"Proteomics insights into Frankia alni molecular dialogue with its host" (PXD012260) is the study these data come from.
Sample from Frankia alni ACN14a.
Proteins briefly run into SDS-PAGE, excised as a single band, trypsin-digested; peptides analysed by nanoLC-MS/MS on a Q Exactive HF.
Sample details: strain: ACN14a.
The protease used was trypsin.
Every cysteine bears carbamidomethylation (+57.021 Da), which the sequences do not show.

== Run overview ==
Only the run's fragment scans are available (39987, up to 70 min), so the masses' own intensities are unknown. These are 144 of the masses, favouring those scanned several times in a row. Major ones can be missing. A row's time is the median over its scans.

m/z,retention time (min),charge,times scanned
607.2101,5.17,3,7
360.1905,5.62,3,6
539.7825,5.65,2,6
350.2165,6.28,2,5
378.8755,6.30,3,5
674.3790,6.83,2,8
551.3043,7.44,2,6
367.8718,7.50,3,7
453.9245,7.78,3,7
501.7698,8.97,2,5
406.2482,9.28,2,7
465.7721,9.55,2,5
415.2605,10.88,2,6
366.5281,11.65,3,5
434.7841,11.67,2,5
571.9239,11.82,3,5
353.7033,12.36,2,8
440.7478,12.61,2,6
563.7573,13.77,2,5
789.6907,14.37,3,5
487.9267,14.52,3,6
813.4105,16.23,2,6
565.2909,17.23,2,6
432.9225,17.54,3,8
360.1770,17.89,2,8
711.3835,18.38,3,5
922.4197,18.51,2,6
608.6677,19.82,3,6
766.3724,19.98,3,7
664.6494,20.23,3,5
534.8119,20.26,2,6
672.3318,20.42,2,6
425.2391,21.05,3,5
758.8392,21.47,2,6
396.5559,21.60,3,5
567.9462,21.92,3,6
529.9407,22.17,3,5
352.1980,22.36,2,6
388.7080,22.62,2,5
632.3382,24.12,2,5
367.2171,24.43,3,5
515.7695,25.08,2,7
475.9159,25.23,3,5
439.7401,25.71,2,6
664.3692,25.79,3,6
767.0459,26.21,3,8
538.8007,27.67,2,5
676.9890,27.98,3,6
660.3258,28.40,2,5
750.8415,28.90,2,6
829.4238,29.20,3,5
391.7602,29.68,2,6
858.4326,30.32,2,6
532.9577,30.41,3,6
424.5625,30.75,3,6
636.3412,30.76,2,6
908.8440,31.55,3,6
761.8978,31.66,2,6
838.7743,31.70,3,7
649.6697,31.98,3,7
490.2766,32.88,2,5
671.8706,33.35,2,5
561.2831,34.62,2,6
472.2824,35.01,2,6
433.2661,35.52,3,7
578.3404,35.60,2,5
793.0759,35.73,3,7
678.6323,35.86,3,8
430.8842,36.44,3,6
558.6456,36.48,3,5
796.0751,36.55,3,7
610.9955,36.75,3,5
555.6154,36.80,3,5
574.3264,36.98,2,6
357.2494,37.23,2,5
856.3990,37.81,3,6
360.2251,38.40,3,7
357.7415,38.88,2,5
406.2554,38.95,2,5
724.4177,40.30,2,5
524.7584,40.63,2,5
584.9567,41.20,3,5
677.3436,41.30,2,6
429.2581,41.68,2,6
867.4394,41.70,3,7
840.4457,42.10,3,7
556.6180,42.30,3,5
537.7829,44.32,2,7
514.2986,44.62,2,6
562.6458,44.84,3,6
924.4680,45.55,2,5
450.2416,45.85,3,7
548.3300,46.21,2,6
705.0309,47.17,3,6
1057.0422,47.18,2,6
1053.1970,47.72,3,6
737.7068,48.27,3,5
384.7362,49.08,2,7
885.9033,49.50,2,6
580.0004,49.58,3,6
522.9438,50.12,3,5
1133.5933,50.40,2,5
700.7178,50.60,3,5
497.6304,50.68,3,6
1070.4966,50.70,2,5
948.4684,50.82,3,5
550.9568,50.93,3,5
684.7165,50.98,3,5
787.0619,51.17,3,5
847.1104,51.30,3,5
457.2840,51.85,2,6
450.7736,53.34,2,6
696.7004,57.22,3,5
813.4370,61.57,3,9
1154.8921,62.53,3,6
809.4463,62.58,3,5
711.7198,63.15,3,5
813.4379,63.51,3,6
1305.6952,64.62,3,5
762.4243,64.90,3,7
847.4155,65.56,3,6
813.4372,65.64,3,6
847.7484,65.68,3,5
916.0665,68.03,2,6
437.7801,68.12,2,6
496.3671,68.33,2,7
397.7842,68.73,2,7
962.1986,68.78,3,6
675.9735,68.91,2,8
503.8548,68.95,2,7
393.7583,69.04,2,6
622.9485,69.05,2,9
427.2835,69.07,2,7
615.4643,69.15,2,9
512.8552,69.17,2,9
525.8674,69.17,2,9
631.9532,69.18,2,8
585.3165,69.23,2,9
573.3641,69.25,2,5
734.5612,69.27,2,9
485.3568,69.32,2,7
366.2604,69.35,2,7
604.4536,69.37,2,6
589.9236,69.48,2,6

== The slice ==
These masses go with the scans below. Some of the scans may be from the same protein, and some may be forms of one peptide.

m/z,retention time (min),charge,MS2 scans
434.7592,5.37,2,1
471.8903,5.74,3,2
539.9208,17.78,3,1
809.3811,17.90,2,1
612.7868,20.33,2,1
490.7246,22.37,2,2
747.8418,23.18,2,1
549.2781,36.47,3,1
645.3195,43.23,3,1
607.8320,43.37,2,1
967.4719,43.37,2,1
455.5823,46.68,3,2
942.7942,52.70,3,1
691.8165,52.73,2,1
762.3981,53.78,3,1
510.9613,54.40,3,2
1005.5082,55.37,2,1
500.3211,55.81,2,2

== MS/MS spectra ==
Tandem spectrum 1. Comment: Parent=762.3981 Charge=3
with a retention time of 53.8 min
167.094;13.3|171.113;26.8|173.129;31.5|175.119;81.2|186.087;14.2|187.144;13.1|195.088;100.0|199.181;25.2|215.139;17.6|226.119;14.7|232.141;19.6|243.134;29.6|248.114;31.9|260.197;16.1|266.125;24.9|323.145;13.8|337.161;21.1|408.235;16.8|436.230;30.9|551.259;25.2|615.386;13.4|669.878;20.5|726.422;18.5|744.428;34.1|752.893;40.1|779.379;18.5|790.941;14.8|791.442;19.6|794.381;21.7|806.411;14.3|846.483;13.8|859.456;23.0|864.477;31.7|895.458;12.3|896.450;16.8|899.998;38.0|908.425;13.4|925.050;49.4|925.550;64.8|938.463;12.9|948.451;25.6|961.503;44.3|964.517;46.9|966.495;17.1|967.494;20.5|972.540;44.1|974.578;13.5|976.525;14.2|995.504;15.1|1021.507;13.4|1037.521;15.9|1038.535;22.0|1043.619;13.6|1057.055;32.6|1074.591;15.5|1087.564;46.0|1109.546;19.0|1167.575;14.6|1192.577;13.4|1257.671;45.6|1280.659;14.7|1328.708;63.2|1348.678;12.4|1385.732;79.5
Call: unknown

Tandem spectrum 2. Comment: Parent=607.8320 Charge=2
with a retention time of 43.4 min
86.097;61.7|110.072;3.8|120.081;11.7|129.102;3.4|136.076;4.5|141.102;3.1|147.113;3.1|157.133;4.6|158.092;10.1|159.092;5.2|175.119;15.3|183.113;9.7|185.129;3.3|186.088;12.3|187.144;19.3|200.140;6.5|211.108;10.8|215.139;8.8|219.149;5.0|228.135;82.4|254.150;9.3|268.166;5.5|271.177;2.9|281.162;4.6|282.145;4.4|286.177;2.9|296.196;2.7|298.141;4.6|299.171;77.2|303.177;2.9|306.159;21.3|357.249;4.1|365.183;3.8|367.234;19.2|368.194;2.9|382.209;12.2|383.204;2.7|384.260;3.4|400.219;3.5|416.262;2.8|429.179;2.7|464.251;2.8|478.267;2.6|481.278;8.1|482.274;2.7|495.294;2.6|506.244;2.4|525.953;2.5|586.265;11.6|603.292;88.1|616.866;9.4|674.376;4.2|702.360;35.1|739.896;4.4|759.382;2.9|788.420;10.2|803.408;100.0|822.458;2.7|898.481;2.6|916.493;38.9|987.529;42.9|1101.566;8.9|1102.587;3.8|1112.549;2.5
Call: INALTVPAEMR
Certainty: 99%
Source protein: PE-PGRS family protein PE_PGRS54 (FRAAL6064, Q0RCY6)
Labelled peaks: imm(L/I) (86.097), internal AL-CO (157.133), y1-NH3 (158.092), y1 (175.119), internal AL (185.129), internal NA (186.088), internal LT-CO (187.144), a2 (200.140), b2-NH3 (211.108), internal LT (215.139), b2 (228.135), internal VPA (268.166), a3 (271.177), b3-H2O (281.162), b3-NH3 (282.145), internal ALT (286.177), internal PAE (298.141), b3 (299.171), y2 (306.159), internal NALT (400.219), internal PAEM (429.179), b5-H2O (495.294), y4 (506.244), y5-NH3 (586.265), y5 (603.292), y6 (702.360), y7 (803.408), y8-H2O (898.481), y8 (916.493), y9 (987.529), y10 (1101.566)

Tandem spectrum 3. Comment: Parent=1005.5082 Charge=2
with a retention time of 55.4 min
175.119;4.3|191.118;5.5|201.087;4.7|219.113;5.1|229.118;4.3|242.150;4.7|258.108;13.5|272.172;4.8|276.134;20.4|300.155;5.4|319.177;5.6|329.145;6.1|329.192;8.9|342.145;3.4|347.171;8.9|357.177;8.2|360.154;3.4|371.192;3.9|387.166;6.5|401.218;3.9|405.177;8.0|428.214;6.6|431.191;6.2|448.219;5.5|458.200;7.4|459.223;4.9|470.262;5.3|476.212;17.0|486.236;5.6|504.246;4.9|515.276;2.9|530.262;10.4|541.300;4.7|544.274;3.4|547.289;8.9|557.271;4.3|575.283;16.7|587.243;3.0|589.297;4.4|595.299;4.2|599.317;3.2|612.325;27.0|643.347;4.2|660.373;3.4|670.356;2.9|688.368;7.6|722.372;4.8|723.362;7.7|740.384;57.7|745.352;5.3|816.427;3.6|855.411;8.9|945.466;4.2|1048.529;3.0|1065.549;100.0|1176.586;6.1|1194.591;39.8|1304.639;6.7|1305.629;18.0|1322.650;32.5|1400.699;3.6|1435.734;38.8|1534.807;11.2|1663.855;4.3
Call: AFGAEVLQEPIDQPWGPR
Certainty: 99%
Source protein: Lyase (FRAAL2073, Q0RP13)
Labelled peaks: y1 (175.119), a2 (191.118), internal AE (201.087), b2 (219.113), internal EV (229.118), internal LQ (242.150), internal QE (258.108), y2 (272.172), b3 (276.134), internal AEV (300.155), a4 (319.177), y3 (329.192), b4 (347.171), internal IDQ (357.177), internal LQE (371.192), internal FGAE (405.177), a5 (448.219), b5-H2O (458.200), internal EVLQ (470.262), b5 (476.212), y4 (515.276), a6 (547.289), b6-H2O (557.271), b6 (575.283), y5-NH3 (595.299), y5 (612.325), a7 (660.373), b7-H2O (670.356), b7 (688.368), y6-NH3 (723.362), y6 (740.384), b8 (816.427), y7 (855.411), b9 (945.466), y9-NH3 (1048.529), y9 (1065.549), y10-H2O (1176.586), y10 (1194.591), y11-H2O (1304.639), y11-NH3 (1305.629), y11 (1322.650), y12 (1435.734), y13 (1534.807), y14 (1663.855)

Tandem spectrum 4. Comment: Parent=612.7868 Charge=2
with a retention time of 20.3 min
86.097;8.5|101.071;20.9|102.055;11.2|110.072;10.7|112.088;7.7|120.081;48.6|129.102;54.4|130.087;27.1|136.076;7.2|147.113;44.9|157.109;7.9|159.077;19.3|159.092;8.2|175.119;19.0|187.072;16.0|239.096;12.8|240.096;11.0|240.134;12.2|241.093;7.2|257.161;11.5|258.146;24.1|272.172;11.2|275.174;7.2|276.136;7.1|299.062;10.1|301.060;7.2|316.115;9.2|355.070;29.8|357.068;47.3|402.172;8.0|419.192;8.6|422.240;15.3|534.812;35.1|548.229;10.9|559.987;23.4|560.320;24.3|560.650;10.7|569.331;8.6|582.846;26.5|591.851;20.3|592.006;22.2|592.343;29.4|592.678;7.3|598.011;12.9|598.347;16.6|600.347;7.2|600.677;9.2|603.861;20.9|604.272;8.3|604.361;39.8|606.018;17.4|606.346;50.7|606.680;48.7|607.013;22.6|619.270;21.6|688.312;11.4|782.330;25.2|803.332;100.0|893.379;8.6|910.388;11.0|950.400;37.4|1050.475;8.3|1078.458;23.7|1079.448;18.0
Call: WRSEEDFQK
Certainty: 99%
Source protein: PE-PGRS family protein PE_PGRS54 (FRAAL6064, Q0RCY6)
Labelled peaks: imm(Q) (101.071), imm(E) (102.055), imm(R-NH3) (112.088), imm(F) (120.081), y1-H2O (129.102), y1-NH3 (130.087), y1 (147.113), imm(W) (159.092), y2-H2O (257.161), y2-NH3 (258.146), y2 (275.174), b6^2 (402.172), y3 (422.240), parent-NH3^2 (604.272), b5 (688.312), b6 (803.332), b7 (950.400), b8 (1078.458)

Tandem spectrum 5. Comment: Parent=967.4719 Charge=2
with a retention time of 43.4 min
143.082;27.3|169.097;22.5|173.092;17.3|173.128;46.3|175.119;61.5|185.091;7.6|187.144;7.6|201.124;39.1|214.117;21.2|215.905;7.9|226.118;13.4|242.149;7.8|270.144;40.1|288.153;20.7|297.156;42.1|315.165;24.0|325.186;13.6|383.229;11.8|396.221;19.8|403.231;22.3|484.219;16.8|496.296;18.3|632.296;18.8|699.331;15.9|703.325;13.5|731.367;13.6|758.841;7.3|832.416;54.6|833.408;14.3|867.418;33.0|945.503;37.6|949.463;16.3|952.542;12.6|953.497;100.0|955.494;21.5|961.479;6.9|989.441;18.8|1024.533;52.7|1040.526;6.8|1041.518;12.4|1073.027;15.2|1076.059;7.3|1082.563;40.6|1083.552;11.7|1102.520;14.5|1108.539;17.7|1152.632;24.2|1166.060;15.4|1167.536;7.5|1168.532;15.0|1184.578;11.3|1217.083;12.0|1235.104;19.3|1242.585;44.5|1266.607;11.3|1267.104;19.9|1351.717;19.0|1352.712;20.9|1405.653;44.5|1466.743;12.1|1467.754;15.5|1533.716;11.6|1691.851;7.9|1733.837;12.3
Call: TVSLQYCHITVNDLDR
Certainty: 99%
Source protein: Lyase (FRAAL2073, Q0RP13)
Labelled peaks: a2 (173.128), y1 (175.119), b2 (201.124), internal VN (214.117), internal LQ (242.149), b3-H2O (270.144), b3 (288.153), internal TVN-H2O (297.156), internal TVN (315.165), b4-H2O (383.229), y3 (403.231), y5 (632.296), y11^2 (703.325), y6 (731.367), y12-NH3^2 (758.841), y7 (832.416), y14^2 (867.418), y8 (945.503), b8 (989.441), y9 (1082.563), b9 (1102.520), y10 (1242.585), y11 (1405.653), y12 (1533.716), y14 (1733.837)

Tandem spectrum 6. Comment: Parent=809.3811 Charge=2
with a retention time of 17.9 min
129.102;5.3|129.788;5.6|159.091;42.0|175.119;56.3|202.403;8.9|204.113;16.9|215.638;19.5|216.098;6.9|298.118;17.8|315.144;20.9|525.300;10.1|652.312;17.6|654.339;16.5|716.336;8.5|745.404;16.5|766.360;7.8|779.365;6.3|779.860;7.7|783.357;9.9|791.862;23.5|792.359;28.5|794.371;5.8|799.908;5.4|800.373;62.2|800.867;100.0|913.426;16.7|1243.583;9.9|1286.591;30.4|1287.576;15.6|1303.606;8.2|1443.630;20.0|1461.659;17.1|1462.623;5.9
Call: WQSSQAFEEGHRR
Certainty: 90%
Source protein: PE-PGRS family protein PE_PGRS54 (FRAAL6064, Q0RCY6)
Labelled peaks: imm(W) (159.091), y1 (175.119), internal QS (216.098), b2-NH3 (298.118), b2 (315.144), y4 (525.300), y11^2 (652.312), y5 (654.339), y12^2 (716.336), y6-NH3 (766.360), parent-H2O^2 (800.373), parent-NH3^2 (800.867), y7-NH3 (913.426), y11-NH3 (1286.591), y11 (1303.606), b12 (1443.630)

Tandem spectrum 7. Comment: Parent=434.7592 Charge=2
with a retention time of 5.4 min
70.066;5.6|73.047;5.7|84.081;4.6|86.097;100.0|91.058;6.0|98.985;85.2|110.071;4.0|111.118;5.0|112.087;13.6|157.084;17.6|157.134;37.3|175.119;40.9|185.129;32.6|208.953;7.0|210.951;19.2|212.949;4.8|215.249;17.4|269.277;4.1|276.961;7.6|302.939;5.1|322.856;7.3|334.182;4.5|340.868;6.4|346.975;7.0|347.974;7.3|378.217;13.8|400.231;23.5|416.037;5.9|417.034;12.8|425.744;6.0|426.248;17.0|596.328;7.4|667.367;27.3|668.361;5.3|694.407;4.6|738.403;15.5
Call: IAAGRPQR
Certainty: 60%
Source protein: Phenylacetic acid degradation-related protein (FRAAL1434, Q0RQT1), if the peptide is right
Labelled peaks: imm(P) (70.066), imm(L/I) (86.097), imm(R-NH3) (112.087), a2 (157.134), y1 (175.119), b2 (185.129), y6-NH3^2 (334.182), y7^2 (378.217), y3 (400.231), parent-NH3^2 (426.248), y5-NH3 (596.328), y6-NH3 (667.367), b7 (694.407), y7-NH3 (738.403)

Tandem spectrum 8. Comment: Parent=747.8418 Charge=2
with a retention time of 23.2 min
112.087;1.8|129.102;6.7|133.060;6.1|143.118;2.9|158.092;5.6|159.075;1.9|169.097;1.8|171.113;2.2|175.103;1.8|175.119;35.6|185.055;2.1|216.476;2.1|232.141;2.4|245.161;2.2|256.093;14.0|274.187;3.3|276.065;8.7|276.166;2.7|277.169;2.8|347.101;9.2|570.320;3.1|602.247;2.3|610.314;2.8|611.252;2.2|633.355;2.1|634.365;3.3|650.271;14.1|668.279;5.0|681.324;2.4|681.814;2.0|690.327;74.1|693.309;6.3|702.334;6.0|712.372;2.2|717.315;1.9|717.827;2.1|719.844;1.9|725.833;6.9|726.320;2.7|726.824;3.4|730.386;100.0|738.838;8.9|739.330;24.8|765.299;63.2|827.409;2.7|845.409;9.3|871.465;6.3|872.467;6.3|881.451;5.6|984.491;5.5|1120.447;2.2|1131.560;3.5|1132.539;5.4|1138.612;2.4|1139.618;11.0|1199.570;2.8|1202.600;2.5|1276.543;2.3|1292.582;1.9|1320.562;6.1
Call: DCAFRDPSGNTVR
Certainty: 99%
Source protein: Lyase (FRAAL2073, Q0RP13)
Labelled peaks: imm(R-NH3) (112.087), y1-NH3 (158.092), y1 (175.119), y2 (274.187), b2 (276.065), b3 (347.101), b11-H2O^2 (602.247), y11^2 (610.314), b11^2 (611.252), b5 (650.271), y12-H2O^2 (681.324), y12-NH3^2 (681.814), y12^2 (690.327), y7-H2O (712.372), y7 (730.386), parent-H2O^2 (738.838), parent-NH3^2 (739.330), b6 (765.299), y8 (845.409), y9-NH3 (984.491), b10 (1120.447), y10-NH3 (1131.560), y11-NH3 (1202.600), b12 (1320.562)

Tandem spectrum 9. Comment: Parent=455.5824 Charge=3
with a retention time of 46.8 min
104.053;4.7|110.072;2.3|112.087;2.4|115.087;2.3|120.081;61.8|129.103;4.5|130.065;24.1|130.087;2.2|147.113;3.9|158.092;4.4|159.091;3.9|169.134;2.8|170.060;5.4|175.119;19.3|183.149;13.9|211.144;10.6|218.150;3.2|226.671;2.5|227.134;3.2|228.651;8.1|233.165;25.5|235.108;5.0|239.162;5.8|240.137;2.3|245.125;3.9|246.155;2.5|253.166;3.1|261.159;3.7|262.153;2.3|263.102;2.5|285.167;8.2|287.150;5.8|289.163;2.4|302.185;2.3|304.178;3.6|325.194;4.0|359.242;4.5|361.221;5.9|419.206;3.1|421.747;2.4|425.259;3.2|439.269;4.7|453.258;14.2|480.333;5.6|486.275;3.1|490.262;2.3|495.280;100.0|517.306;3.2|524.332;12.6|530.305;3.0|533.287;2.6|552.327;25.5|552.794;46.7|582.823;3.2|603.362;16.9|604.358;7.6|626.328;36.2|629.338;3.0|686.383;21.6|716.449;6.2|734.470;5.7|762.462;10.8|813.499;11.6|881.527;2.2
Call: LFDFRPVEVSR
Certainty: 99%
Source protein: Phenylacetic acid degradation-related protein (FRAAL1434, Q0RQT1)
Labelled peaks: imm(R-NH3) (112.087), imm(F) (120.081), y1-NH3 (158.092), y1 (175.119), a2 (233.165), internal FD-CO (235.108), y2-NH3 (245.125), b2 (261.159), y2 (262.153), internal FD (263.102), internal FR (304.178), y3 (361.221), internal DFR (419.206), y7^2 (421.747), y8-H2O^2 (486.275), y4 (490.262), y8^2 (495.280), y9^2 (552.794), y10^2 (626.328), y6 (686.383)

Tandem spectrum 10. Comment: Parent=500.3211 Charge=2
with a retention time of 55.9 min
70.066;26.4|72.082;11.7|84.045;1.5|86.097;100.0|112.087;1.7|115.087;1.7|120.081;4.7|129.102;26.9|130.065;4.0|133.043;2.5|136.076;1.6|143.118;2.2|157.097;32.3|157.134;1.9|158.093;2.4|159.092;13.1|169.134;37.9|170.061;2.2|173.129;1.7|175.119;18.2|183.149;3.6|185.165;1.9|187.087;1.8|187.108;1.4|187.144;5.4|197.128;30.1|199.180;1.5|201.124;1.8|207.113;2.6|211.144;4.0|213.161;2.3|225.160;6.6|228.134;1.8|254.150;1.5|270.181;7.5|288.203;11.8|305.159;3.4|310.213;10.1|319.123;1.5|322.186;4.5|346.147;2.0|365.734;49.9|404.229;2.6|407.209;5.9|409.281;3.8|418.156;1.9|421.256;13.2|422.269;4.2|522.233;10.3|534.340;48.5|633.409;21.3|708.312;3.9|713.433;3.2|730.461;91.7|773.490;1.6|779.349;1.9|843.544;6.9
Call: GVLPVIVFR
Certainty: 99%
Source protein: Lyase (FRAAL2073, Q0RP13)
Labelled peaks: imm(P) (70.066), imm(V) (72.082), imm(L/I) (86.097), imm(R-NH3) (112.087), imm(F) (120.081), a2 (129.102), b2 (157.097), y1-NH3 (158.093), internal PV-CO (169.134), y1 (175.119), internal LP-CO (183.149), internal VL-CO (185.165), internal PV (197.128), internal LP (211.144), internal VL (213.161), b3 (270.181), y2-NH3 (305.159), internal VLP (310.213), y2 (322.186), y6^2 (365.734), y3-NH3 (404.229), internal VLPV (409.281), y3 (421.256), y4 (534.340), y5 (633.409), y6-NH3 (713.433), y6 (730.461), y7 (843.544)

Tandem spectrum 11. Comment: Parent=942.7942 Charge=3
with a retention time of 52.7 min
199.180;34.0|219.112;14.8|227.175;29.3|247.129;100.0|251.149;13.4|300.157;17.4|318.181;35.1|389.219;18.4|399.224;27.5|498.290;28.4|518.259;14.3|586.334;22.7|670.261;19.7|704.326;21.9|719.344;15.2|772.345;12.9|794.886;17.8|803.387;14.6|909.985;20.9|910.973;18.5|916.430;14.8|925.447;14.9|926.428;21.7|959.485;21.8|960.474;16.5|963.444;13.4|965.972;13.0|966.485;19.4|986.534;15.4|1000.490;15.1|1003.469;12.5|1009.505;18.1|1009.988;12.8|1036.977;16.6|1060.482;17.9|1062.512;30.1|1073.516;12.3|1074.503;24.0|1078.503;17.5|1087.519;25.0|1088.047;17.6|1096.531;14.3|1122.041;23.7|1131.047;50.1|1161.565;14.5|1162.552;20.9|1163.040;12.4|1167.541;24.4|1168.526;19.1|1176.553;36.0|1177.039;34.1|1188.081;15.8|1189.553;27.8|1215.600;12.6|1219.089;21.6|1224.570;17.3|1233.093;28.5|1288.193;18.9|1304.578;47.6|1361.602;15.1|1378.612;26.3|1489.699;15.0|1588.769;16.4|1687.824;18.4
Call: VAFAEADVRDDDGKVVATASSSCLILD picked at isotope +2
Certainty: 99%
Source protein: Phenylacetic acid degradation-related protein (FRAAL1434, Q0RQT1)
Labelled peaks: internal LI-CO (199.180), internal AF (219.112), internal LI (227.175), y2 (247.129), b3 (318.181), b4 (389.219), b5 (518.259), b7 (704.326), b15^2 (794.886), b8 (803.387), b9 (959.485), b19^2 (965.972), b20-H2O^2 (1000.490), b20^2 (1009.505), b10 (1074.503), b22-H2O^2 (1087.519), b22^2 (1096.531), b23-H2O^2 (1167.541), b23^2 (1176.553), b11 (1189.553), b24-NH3^2 (1224.570), b24^2 (1233.093), b12 (1304.578), b13 (1361.602), b14 (1489.699), b15 (1588.769), b16 (1687.824)

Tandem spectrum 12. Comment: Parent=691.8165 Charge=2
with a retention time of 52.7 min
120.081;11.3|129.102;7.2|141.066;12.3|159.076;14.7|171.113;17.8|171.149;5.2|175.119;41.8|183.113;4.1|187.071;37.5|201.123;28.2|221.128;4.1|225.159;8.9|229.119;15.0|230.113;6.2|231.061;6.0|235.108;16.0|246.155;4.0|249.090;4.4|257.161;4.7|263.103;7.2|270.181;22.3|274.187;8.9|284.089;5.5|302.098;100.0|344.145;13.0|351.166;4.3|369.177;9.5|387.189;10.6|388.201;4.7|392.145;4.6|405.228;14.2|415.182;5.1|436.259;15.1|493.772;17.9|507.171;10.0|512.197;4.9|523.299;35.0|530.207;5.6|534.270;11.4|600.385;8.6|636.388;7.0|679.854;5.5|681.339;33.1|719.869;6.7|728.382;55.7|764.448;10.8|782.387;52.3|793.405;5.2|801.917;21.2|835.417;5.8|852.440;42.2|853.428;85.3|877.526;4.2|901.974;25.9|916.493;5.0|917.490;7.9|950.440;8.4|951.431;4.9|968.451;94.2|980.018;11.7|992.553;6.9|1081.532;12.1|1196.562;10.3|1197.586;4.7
Call: ADDLDATFEMVR
Certainty: 99%
Source protein: Lyase (FRAAL2073, Q0RP13)
Labelled peaks: imm(F) (120.081), a2 (159.076), y1 (175.119), b2 (187.071), internal DL-CO (201.123), internal DL (229.119), internal DD (231.061), y2-NH3 (257.161), y2 (274.187), b3-H2O (284.089), b3 (302.098), internal DDL (344.145), a4 (387.189), y3-NH3 (388.201), y3 (405.228), b4 (415.182), b5-H2O (512.197), b5 (530.207), y4 (534.270), y5 (681.339), y6 (782.387), y7-H2O (835.417), y7 (853.428), y8-H2O (950.440), y8-NH3 (951.431), y8 (968.451), y9 (1081.532), y10 (1196.562)
Further peaks fit a co-eluting peptide: DFEDIQIPPGPR, 2+, precursor 692.35. Ions: b2 (263.103), b3 (392.145), b4 (507.171), y5 (523.299), y8 (877.526), y9 (992.553)

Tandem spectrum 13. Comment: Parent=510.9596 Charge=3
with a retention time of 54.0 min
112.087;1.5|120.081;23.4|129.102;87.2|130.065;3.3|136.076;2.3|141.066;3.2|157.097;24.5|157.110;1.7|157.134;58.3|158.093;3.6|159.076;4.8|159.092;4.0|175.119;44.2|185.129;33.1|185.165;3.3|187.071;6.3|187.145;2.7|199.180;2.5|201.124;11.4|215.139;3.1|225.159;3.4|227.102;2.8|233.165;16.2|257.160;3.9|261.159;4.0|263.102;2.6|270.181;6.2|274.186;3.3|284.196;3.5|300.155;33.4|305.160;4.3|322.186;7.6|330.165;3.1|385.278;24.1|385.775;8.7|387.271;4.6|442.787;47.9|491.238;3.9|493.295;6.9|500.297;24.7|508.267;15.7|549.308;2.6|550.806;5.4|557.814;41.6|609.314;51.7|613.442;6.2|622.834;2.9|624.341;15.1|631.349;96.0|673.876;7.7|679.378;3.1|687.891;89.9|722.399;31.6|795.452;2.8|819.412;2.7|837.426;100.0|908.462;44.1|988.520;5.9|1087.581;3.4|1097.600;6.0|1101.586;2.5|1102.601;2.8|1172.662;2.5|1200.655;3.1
Call: GVLFDDDRILLVR
Certainty: 99%
Source protein: MutT/nudix family protein (FRAAL1399, Q0RQW5)
Labelled peaks: imm(R-NH3) (112.087), imm(F) (120.081), a2 (129.102), b2 (157.097), y1-H2O (157.110), y1-NH3 (158.093), y1 (175.119), internal LF-CO (233.165), y2-NH3 (257.160), internal LF (261.159), internal FD (263.102), b3 (270.181), y2 (274.186), y6^2 (385.278), y3 (387.271), y7^2 (442.787), y8^2 (500.297), y9^2 (557.814), y5 (613.442), y10-NH3^2 (622.834), y10^2 (631.349), y11-NH3^2 (679.378), y11^2 (687.891), y9-NH3 (1097.600)

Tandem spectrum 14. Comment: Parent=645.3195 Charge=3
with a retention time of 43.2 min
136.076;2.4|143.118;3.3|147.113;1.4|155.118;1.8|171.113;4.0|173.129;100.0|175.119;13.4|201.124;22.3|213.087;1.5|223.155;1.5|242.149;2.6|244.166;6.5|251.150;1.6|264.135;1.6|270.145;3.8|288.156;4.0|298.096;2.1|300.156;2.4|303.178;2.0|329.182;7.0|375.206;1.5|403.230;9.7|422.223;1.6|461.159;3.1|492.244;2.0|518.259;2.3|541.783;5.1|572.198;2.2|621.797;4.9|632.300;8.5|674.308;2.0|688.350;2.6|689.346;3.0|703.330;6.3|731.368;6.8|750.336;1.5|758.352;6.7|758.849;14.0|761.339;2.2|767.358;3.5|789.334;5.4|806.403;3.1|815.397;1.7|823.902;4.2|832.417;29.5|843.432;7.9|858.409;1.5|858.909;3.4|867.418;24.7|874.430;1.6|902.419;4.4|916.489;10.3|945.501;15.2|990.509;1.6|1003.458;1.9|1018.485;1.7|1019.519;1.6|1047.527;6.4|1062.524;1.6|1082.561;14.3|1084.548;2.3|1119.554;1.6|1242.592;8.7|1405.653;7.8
Same neutral mass as scan 5, in a different charge state and at about the same time. Shared peaks include scan 5's y6, y7, y8, y9, y10, y11, y11^2 and y14^2.
Call: TVSLQYCHITVNDLDR
Certainty: 99%
Source protein: Lyase (FRAAL2073, Q0RP13)
Labelled peaks: imm(Y) (136.076), a2 (173.129), y1 (175.119), b2 (201.124), internal HI-CO (223.155), internal LQ (242.149), internal HI (251.150), b3-H2O (270.145), b3 (288.156), internal CH (298.096), internal SLQ (329.182), y3 (403.230), internal YCH (461.159), internal SLQY (492.244), y4 (518.259), y9^2 (541.783), y10^2 (621.797), y5 (632.300), y11^2 (703.330), y6 (731.368), y12-H2O^2 (758.352), y12-NH3^2 (758.849), y12^2 (767.358), y7-NH3 (815.397), y13^2 (823.902), y7 (832.417), y14-H2O^2 (858.409), y14-NH3^2 (858.909), y14^2 (867.418), y8 (945.501), y9 (1082.561), y10 (1242.592), y11 (1405.653)

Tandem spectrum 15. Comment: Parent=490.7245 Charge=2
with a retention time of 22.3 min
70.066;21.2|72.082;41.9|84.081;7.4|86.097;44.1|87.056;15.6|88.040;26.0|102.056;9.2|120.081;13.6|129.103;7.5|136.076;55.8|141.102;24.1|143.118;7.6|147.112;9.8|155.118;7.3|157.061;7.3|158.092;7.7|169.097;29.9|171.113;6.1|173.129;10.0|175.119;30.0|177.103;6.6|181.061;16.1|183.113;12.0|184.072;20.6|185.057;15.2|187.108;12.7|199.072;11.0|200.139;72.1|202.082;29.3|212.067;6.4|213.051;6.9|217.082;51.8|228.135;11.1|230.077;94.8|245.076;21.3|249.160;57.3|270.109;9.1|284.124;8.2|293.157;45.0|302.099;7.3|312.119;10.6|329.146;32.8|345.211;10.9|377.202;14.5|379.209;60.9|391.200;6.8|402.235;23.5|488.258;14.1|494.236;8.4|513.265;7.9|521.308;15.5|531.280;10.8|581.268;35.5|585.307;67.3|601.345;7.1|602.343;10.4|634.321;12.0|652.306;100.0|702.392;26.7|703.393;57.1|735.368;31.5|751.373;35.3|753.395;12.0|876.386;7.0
Call: NDVASDGFR
Certainty: 99%
Source protein: Lyase (FRAAL2073, Q0RP13)
Labelled peaks: imm(V) (72.082), a1 (87.056), imm(D) (88.040), imm(F) (120.081), y1-NH3 (158.092), y1 (175.119), a2 (202.082), b2-H2O (212.067), b2-NH3 (213.051), b2 (230.077), b3-NH3 (312.119), b3 (329.146), y3 (379.209), y4 (494.236), y5 (581.268), y6 (652.306), y7 (751.373)

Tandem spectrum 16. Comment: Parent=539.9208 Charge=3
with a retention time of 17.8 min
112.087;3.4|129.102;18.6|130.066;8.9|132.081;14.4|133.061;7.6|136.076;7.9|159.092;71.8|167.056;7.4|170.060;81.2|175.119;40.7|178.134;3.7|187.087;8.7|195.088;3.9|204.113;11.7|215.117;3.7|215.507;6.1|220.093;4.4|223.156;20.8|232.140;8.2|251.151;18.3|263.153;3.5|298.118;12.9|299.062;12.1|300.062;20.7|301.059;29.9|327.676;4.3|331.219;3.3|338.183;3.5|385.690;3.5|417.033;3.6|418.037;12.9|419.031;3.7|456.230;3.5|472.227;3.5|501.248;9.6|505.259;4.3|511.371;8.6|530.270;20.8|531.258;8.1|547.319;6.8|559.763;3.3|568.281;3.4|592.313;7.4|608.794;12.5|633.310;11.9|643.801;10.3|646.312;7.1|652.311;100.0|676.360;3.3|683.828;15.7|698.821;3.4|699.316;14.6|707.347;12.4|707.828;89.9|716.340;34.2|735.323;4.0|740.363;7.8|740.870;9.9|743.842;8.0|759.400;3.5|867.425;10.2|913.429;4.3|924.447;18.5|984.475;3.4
Same neutral mass as scan 6, at another charge and at about the same time. Recurring here: scan 6's y1, y11^2 and y12^2.
Call: WQSSQAFEEGHRR
Certainty: 99%
Source protein: PE-PGRS family protein PE_PGRS54 (FRAAL6064, Q0RCY6)
Labelled peaks: imm(R-NH3) (112.087), imm(W) (159.092), y1 (175.119), internal GH (195.088), y4^2 (263.153), b2-NH3 (298.118), y5^2 (327.676), y2 (331.219), y8^2 (501.248), y10^2 (608.794), y11-NH3^2 (643.801), y11^2 (652.311), y12-NH3^2 (707.828), y12^2 (716.340), y7-NH3 (913.429)

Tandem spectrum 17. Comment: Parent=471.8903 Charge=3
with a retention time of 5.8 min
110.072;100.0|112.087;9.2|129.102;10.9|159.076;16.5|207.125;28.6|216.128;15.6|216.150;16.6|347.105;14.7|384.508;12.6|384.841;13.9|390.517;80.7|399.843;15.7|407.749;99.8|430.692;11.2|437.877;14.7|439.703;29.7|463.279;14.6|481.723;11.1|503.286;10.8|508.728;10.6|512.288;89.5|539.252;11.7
Call: no reliable match

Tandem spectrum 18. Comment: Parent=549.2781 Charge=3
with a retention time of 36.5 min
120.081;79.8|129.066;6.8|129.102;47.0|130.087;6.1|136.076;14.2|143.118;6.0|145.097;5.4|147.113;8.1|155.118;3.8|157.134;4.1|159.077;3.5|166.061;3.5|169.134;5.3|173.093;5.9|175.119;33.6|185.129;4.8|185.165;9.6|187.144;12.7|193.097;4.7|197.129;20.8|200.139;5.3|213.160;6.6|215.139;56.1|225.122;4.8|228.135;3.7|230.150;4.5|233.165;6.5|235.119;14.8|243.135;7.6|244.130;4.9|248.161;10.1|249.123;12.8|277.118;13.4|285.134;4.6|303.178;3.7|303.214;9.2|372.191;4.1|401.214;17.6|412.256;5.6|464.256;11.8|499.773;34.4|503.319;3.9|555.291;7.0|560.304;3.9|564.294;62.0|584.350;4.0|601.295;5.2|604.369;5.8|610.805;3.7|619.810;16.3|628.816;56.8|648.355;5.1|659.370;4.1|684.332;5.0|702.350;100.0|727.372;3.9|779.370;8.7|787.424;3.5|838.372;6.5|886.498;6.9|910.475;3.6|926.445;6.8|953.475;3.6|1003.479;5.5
Call: EIFEEAGLRAEPER
Certainty: 99%
Source protein: MutT/nudix family protein (FRAAL1399, Q0RQW5)
Labelled peaks: imm(F) (120.081), internal AG (129.066), y1 (175.119), a2 (215.139), b2-H2O (225.122), b2 (243.135), internal FE-CO (249.123), internal FE (277.118), b3-H2O (372.191), y3 (401.214), y8^2 (464.256), y9^2 (499.773), y10-H2O^2 (555.291), y10^2 (564.294), y5 (601.295), y11-H2O^2 (619.810), y11^2 (628.816), y12^2 (702.350), y8-NH3 (910.475)

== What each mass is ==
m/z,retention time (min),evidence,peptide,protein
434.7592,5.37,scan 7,IAAGRPQR (uncertain),"Phenylacetic acid degradation-related protein (Q0RQT1), if the peptide is right"
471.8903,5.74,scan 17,unknown,-
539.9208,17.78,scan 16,WQSSQAFEEGHRR,PE-PGRS family protein PE_PGRS54 (Q0RCY6)
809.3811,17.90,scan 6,WQSSQAFEEGHRR,PE-PGRS family protein PE_PGRS54 (Q0RCY6)
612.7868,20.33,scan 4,WRSEEDFQK,PE-PGRS family protein PE_PGRS54 (Q0RCY6)
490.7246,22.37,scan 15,NDVASDGFR,Lyase (Q0RP13)
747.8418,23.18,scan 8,DCAFRDPSGNTVR,Lyase (Q0RP13)
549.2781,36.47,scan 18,EIFEEAGLRAEPER,MutT/nudix family protein (Q0RQW5)
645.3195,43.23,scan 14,TVSLQYCHITVNDLDR,Lyase (Q0RP13)
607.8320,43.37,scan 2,INALTVPAEMR,PE-PGRS family protein PE_PGRS54 (Q0RCY6)
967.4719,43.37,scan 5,TVSLQYCHITVNDLDR,Lyase (Q0RP13)
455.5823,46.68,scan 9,LFDFRPVEVSR,Phenylacetic acid degradation-related protein (Q0RQT1)
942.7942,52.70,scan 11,VAFAEADVRDDDGKVVATASSSCLILD picked at isotope +2,Phenylacetic acid degradation-related protein (Q0RQT1)
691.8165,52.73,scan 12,ADDLDATFEMVR,Lyase (Q0RP13)
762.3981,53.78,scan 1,unknown,-
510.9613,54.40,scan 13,GVLFDDDRILLVR,MutT/nudix family protein (Q0RQW5)
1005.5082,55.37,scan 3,AFGAEVLQEPIDQPWGPR,Lyase (Q0RP13)
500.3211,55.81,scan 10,GVLPVIVFR,Lyase (Q0RP13)

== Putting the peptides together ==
- Scans 2, 4, 6 and 16: 3 peptides of PE-PGRS family protein PE_PGRS54 (FRAAL6064, Q0RCY6). These scans cover residues 39-49 and 90-111 of its 189 residues.
- Scans 3, 5, 8, 10, 12, 14 and 15: 6 peptides of Lyase (FRAAL2073, Q0RP13). These scans cover residues 2-17, 32-40 and 78-129 of its 136 residues.
- Scans 9 and 11: 2 peptides of Phenylacetic acid degradation-related protein (FRAAL1434, Q0RQT1). These scans cover residues 60-70 and 153-179 of its 179 residues. Scan 7 may belong here too.
- Scans 13 and 18: 2 peptides of MutT/nudix family protein (FRAAL1399, Q0RQW5). These scans cover residues 148-160 and 187-200 of its 280 residues.